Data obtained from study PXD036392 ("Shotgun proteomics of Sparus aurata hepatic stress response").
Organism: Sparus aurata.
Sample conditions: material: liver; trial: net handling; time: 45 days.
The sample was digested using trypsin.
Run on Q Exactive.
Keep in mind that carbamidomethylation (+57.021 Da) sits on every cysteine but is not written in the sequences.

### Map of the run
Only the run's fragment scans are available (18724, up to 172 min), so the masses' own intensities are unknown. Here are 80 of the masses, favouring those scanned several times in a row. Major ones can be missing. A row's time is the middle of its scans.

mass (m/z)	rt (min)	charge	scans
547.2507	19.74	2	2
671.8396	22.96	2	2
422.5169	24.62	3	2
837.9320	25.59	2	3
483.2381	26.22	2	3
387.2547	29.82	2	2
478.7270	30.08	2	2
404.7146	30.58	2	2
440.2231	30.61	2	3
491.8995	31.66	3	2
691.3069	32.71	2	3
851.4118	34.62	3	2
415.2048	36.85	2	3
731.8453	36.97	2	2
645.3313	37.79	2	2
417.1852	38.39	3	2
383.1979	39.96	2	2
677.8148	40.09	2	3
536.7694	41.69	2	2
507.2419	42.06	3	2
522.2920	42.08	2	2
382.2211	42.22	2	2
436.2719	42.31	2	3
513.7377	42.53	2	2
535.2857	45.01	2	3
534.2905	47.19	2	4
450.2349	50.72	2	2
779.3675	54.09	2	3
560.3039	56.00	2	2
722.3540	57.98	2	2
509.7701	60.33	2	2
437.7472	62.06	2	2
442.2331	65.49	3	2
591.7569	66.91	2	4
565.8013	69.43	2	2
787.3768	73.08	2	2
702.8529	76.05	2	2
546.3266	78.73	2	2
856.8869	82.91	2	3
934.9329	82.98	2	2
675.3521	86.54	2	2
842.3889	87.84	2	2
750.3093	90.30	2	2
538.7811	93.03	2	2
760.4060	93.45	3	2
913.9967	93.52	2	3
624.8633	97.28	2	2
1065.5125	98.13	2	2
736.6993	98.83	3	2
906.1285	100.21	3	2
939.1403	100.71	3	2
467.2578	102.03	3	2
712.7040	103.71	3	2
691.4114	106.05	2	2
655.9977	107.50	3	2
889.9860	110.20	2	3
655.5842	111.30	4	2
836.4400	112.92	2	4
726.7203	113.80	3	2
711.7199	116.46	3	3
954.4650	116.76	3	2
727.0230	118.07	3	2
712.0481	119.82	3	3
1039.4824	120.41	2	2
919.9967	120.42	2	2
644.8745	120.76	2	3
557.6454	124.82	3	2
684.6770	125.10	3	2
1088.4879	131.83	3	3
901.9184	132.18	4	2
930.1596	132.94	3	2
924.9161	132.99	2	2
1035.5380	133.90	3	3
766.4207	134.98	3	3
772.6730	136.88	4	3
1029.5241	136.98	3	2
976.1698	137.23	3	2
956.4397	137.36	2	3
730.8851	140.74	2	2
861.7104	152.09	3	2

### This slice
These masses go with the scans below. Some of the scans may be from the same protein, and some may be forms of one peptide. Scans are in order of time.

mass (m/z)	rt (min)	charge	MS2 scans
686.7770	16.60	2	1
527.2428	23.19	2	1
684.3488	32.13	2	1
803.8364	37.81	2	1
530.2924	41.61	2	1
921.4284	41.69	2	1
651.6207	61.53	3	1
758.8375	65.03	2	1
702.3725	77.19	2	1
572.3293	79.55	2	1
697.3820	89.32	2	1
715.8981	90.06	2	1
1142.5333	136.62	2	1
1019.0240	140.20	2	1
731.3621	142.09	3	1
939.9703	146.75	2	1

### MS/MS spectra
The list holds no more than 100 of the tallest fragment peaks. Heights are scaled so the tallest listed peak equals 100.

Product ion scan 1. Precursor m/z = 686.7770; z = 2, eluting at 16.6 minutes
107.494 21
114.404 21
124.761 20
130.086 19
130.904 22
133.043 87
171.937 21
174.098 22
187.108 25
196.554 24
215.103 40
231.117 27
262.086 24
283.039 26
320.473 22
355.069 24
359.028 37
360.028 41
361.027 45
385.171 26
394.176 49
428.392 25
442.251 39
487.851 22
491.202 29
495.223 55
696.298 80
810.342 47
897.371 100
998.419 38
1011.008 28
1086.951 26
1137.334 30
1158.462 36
Best candidate: VDCTSNSNTCSK (firm)
Ions assigned: 130.086 is y1-17 | 133.043 is C(cam) immonium | 187.108 is a2 | 215.103 is b2 | 262.086 is internal CT | 394.176 is y3 | 491.202 is y9-17^2 | 495.223 is y4 | 696.298 is y6 | 810.342 is y7 | 897.371 is y8 | 998.419 is y9 | 1158.462 is y10

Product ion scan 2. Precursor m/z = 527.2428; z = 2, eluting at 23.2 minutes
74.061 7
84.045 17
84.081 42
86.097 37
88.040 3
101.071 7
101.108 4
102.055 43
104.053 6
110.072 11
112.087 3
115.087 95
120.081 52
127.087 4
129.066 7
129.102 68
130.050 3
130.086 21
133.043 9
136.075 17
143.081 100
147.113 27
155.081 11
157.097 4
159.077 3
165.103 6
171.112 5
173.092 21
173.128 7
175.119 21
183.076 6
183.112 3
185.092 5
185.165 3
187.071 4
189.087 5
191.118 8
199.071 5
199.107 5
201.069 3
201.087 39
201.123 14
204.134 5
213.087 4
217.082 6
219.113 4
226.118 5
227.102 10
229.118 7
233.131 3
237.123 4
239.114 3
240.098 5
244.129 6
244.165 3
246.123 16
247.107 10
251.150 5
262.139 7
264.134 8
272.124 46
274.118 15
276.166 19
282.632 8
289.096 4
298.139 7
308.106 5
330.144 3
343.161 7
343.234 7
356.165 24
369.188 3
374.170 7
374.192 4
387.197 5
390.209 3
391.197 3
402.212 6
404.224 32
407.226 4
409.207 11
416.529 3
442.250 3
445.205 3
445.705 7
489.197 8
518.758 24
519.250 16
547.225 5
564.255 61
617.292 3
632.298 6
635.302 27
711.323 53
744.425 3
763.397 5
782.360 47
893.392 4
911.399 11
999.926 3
Best candidate: AAEAFCQTR (firm)
Ions assigned: 74.061 is T immonium | 84.045 is E-18 immonium | 101.071 is Q immonium | 102.055 is E immonium | 112.087 is R-17 immonium | 115.087 is a2 | 120.081 is F immonium | 133.043 is C(cam) immonium | 143.081 is b2 | 173.092 is internal AE-28 | 175.119 is y1 | 183.076 is internal AE-18 | 191.118 is internal AF-28 | 201.087 is internal AE | 219.113 is internal AF | 244.129 is a3 | 272.124 is b3 | 274.118 is y4-17^2 | 276.166 is y2 | 282.632 is y4^2 | 289.096 is internal CQ | 308.106 is internal FC | 343.161 is b4 | 356.165 is y5^2 | 387.197 is y3-17 | 404.224 is y3 | 547.225 is y4-17 | 564.255 is y4 | 711.323 is y5 | 782.360 is y6 | 893.392 is y7-18 | 911.399 is y7

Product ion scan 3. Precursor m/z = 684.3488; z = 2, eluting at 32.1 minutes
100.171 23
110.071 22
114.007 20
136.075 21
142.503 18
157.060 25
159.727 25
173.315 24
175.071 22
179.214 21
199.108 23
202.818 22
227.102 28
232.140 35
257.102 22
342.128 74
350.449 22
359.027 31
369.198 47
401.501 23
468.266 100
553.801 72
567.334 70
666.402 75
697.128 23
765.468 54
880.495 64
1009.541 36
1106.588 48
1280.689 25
Best candidate: SSSPEDVVVVHGR (firm)
Ions assigned: 110.071 is H immonium | 157.060 is b2-18 | 175.071 is b2 | 199.108 is internal PE-28 | 227.102 is internal PE | 232.140 is y2 | 342.128 is internal PED | 369.198 is y3 | 468.266 is y4 | 553.801 is y10^2 | 567.334 is y5 | 666.402 is y6 | 765.468 is y7 | 880.495 is y8 | 1009.541 is y9 | 1106.588 is y10

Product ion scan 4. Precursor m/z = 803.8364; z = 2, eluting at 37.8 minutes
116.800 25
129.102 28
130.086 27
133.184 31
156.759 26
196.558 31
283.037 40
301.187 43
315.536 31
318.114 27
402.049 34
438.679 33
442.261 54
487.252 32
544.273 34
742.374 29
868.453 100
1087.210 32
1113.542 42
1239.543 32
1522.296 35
Best candidate: M[Oxidation]ADCGGMPQVDQPGK (tentative); or MADCGGM[Oxidation]PQVDQPGK (tentative)
Ions assigned for the first candidate: 129.102 is y1-18 | 130.086 is y1-17 | 301.187 is y3 | 544.273 is y5 | 868.453 is y8 | 1113.542 is y11

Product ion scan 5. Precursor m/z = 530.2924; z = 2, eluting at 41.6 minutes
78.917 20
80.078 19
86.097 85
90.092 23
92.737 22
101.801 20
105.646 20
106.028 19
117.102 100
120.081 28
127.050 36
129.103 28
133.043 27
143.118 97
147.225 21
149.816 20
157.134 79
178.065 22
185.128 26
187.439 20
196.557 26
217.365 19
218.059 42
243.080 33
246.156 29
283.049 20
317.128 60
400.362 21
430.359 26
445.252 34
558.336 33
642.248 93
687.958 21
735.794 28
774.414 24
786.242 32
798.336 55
Best candidate: ALTSELAQAR (firm)
Ions assigned: 86.097 is L/I immonium | 157.134 is a2 | 185.128 is b2 | 246.156 is y2 | 445.252 is y4 | 558.336 is y5 | 774.414 is y7

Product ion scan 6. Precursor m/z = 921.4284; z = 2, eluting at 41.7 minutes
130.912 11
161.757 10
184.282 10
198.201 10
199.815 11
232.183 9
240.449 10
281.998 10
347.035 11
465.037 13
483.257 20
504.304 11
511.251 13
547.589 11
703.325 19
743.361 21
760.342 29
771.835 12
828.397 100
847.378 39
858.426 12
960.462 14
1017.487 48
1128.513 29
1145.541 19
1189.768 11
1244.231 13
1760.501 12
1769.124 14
Best candidate: none found

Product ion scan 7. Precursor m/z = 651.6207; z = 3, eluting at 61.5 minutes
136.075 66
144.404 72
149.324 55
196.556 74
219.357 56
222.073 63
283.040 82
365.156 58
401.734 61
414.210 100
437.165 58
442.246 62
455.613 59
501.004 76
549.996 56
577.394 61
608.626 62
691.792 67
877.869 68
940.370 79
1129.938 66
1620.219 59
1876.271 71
Best candidate: YGDFRADDADEFGYRR (tentative)
Ions assigned: 136.075 is Y immonium | 414.210 is y6^2 | 940.370 is b8

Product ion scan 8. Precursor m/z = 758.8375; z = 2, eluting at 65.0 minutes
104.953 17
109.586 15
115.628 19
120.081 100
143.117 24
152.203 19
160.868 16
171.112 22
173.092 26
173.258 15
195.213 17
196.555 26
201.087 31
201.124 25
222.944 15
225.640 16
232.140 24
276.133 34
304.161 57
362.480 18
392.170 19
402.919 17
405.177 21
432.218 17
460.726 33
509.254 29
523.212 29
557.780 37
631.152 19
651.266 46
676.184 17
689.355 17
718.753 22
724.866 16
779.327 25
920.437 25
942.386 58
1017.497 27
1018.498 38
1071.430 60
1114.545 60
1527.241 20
Best candidate: AVFQEYQQMCGR (firm)
Ions assigned: 120.081 is F immonium | 143.117 is a2 | 171.112 is b2 | 232.140 is y2 | 392.170 is y3 | 405.177 is internal FQE | 523.212 is y4 | 651.266 is y5 | 779.327 is y6 | 942.386 is y7 | 1071.430 is y8

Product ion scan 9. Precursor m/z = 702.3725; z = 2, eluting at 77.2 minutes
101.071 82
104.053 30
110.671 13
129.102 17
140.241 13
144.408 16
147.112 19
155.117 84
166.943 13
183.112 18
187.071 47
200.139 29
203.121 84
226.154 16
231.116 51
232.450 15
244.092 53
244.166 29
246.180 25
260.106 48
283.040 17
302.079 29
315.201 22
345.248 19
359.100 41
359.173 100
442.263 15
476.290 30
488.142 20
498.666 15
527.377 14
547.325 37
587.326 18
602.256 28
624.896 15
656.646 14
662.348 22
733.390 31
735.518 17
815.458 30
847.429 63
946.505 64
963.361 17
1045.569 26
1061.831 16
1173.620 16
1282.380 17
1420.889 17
Best candidate: VMQVVNADAMVVK (firm)
Ions assigned: 101.071 is Q immonium | 104.053 is M immonium | 129.102 is y1-18 | 147.112 is y1 | 187.071 is internal AD | 203.121 is a2 | 231.116 is b2 | 246.180 is y2 | 260.106 is internal MQ | 345.248 is y3 | 359.173 is b3 | 476.290 is y4 | 547.325 is y5 | 662.348 is y6 | 733.390 is y7 | 847.429 is y8 | 946.505 is y9 | 1045.569 is y10 | 1173.620 is y11

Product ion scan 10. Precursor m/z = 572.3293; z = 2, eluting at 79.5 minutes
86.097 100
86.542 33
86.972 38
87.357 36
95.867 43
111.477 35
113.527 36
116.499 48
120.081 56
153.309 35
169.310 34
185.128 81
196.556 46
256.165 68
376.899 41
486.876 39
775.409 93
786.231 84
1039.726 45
Best candidate: LAAIPPAFSTR (good)
Ions assigned: 86.097 is L/I immonium | 120.081 is F immonium | 185.128 is b2 | 256.165 is b3 | 775.409 is y7

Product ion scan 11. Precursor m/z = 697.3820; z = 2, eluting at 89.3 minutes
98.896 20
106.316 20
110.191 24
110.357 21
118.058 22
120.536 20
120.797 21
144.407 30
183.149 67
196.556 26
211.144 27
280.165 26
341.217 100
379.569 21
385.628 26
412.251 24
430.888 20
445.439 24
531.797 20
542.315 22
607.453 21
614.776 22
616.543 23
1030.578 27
Best candidate: PLSIEDVEVAPPK (fair)
Ions assigned: 183.149 is a2 | 211.144 is b2 | 280.165 is b3-18 | 341.217 is y3 | 412.251 is y4

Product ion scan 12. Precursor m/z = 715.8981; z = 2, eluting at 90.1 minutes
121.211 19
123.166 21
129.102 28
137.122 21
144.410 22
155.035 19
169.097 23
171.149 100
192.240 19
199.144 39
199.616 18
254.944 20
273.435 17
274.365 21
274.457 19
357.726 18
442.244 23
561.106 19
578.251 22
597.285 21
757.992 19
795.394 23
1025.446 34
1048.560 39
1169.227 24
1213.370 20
Best candidate: APLTPQLLYETGK (good)
Ions assigned: 129.102 is y1-18 | 169.097 is b2 | 597.285 is y5 | 1048.560 is y9

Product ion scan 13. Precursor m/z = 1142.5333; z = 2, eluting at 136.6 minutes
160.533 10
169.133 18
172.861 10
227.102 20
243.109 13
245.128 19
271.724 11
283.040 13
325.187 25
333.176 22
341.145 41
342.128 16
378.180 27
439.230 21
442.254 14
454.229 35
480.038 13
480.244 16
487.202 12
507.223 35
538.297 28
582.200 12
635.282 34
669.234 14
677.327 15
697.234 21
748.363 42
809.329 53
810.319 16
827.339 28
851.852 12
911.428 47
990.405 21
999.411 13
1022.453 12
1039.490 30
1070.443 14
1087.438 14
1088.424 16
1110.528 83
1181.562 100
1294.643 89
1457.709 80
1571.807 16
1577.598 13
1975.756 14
Best candidate: EEDPENLYLAAQYLQECAK (good)
Ions assigned: 227.102 is internal PE | 341.145 is internal PEN | 342.128 is internal EDP | 378.180 is y3 | 454.229 is internal PENL | 507.223 is y4 | 582.200 is b5-18 | 635.282 is y5 | 697.234 is b6-17 | 748.363 is y6 | 809.329 is b7-18 | 810.319 is b7-17 | 827.339 is b7 | 911.428 is y7 | 990.405 is b8 | 1022.453 is y8-17 | 1039.490 is y8 | 1110.528 is y9 | 1181.562 is y10 | 1294.643 is y11 | 1457.709 is y12

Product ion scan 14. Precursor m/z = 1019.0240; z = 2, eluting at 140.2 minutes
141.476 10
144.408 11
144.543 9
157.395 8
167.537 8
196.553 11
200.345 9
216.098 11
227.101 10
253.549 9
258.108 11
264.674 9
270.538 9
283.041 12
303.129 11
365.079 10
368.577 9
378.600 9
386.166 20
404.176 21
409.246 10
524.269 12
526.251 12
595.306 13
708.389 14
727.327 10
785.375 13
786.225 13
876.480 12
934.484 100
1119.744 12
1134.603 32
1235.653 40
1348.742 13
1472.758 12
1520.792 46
Best candidate: TSNTLGDITSIPELADYVK (firm)
Ions assigned: 216.098 is internal NT | 227.101 is internal PE | 303.129 is b3 | 386.166 is b4-18 | 404.176 is b4 | 409.246 is y3 | 524.269 is y4 | 526.251 is internal PELAD | 595.306 is y5 | 708.389 is y6 | 785.375 is b8-17 | 934.484 is y8 | 1134.603 is y10 | 1235.653 is y11 | 1348.742 is y12 | 1520.792 is y14

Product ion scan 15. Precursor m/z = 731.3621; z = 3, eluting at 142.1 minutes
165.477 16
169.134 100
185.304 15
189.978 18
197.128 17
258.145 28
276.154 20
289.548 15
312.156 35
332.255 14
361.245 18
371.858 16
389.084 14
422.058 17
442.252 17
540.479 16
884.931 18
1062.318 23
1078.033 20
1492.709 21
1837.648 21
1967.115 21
Best candidate: unknown

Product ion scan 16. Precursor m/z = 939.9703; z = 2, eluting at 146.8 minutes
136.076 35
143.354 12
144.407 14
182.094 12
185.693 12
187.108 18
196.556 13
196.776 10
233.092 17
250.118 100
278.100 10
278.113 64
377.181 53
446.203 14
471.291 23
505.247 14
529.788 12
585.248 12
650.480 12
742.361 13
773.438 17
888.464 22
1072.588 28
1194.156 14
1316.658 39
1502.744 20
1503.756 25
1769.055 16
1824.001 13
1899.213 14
Best candidate: NYVSVDEAIDLAEEALK (good)
Ions assigned: 136.076 is Y immonium | 187.108 is internal VS | 250.118 is a2 | 278.113 is b2 | 377.181 is b3 | 446.203 is b4-18 | 773.438 is y7 | 888.464 is y8 | 1072.588 is y10 | 1316.658 is y12 | 1502.744 is y14 | 1503.756 is y14 iso1

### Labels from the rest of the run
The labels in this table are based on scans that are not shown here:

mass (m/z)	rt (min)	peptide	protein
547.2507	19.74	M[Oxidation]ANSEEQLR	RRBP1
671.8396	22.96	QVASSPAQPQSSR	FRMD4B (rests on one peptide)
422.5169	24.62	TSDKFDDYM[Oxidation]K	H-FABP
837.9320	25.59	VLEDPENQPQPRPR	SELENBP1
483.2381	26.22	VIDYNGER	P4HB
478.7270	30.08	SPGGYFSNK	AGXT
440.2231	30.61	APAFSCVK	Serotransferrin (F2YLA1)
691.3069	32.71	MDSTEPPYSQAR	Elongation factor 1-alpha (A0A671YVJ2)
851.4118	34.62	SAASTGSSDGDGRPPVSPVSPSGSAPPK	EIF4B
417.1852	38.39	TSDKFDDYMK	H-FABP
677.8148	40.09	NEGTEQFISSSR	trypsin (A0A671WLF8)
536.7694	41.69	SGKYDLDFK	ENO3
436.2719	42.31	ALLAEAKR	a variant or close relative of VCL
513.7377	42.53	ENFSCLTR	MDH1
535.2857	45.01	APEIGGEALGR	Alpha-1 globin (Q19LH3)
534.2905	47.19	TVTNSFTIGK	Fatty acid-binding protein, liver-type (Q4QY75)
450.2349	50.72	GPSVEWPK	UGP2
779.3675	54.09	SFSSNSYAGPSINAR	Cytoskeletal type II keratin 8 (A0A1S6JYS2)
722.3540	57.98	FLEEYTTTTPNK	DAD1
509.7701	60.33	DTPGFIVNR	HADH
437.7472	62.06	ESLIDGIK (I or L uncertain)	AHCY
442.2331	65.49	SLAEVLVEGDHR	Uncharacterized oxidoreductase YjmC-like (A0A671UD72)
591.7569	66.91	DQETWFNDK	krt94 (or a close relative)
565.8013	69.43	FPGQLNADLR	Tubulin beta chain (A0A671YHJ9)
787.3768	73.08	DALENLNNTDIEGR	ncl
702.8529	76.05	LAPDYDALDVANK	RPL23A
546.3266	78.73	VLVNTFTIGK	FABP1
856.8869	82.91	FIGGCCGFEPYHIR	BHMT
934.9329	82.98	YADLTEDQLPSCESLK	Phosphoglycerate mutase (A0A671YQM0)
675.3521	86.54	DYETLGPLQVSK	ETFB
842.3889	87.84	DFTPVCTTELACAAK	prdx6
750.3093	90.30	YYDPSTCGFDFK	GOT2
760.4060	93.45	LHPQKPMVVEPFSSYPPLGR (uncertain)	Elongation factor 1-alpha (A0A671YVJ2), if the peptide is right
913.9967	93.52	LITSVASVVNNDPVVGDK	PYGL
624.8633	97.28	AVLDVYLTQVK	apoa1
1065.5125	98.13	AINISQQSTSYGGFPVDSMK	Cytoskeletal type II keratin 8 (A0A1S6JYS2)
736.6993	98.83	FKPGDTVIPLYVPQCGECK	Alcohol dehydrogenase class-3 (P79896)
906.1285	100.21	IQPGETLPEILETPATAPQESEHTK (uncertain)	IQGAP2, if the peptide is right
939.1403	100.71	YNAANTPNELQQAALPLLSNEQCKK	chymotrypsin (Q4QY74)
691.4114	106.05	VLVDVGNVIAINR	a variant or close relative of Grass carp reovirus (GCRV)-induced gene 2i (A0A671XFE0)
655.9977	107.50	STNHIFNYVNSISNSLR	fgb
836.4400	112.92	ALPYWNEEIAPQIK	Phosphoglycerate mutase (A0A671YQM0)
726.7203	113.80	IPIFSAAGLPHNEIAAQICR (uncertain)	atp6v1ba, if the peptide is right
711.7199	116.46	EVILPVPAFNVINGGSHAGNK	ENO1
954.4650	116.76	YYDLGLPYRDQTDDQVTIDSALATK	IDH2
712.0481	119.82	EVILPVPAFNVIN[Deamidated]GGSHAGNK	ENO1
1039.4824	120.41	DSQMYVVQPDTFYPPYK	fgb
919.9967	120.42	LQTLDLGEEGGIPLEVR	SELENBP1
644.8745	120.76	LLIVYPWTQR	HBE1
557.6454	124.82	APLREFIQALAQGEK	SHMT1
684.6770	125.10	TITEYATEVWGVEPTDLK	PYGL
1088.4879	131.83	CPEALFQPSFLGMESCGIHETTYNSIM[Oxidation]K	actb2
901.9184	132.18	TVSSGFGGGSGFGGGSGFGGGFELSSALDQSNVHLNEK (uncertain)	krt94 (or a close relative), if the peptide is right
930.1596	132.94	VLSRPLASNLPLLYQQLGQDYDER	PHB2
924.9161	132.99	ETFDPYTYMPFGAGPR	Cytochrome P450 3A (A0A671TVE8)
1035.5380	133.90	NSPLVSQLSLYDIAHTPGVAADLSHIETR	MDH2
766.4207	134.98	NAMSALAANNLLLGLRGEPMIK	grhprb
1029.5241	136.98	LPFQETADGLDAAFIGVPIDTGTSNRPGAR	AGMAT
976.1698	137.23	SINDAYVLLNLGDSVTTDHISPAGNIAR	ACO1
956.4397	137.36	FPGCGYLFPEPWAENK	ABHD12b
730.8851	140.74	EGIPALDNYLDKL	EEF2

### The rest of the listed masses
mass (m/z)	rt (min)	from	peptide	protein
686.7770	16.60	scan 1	VDCTSNSNTCSK	PDIA3
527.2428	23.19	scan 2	AAEAFCQTR	Interferon-induced protein with tetratricopeptide repeats 1-like (A0A671URK2)
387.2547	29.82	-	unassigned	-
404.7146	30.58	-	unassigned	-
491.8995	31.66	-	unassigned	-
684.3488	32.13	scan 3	SSSPEDVVVVHGR	ACAA1
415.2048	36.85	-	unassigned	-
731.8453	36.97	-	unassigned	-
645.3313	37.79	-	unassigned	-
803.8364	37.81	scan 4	M[Oxidation]ADCGGMPQVDQPGK (site uncertain)	NDRG1
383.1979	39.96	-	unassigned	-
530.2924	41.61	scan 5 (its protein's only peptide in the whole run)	ALTSELAQAR	EZR (rests on one peptide)
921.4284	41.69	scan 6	unassigned	-
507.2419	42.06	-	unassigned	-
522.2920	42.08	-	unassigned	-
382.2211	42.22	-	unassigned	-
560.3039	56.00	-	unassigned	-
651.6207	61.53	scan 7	YGDFRADDADEFGYRR (uncertain)	SND1, if the peptide is right
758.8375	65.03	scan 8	AVFQEYQQMCGR	Annexin (A0A671XDR7)
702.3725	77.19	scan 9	VMQVVNADAMVVK	SND1
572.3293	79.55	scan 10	LAAIPPAFSTR	SND1
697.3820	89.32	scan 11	PLSIEDVEVAPPK (uncertain)	Alcohol dehydrogenase 5-like (A0A671YHK2), if the peptide is right
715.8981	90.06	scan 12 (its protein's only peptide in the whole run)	APLTPQLLYETGK	HYKK (rests on one peptide)
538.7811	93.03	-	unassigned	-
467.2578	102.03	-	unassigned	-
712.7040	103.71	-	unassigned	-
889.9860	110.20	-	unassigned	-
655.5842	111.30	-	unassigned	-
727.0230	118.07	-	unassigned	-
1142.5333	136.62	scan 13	EEDPENLYLAAQYLQECAK	Interferon-induced protein with tetratricopeptide repeats 1-like (A0A671URK2)
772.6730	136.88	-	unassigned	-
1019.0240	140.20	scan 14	TSNTLGDITSIPELADYVK	FERMT2
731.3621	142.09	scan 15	unassigned	-
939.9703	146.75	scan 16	NYVSVDEAIDLAEEALK	Interferon-induced protein with tetratricopeptide repeats 1-like (A0A671URK2)
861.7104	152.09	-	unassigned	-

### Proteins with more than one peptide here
- Scans 2, 13 and 16: 3 peptides of Interferon-induced protein with tetratricopeptide repeats 1-like (LOC115590993, A0A671URK2). These scans cover residues 75-83, 207-225 and 261-277 of its 436 residues.
- Scans 9 and 10: 2 peptides of Staphylococcal nuclease domain-containing protein (SND1, A0A671Z3A8). These scans cover residues 347-359 and 778-788 of its 911 residues. Scan 7 may belong here too.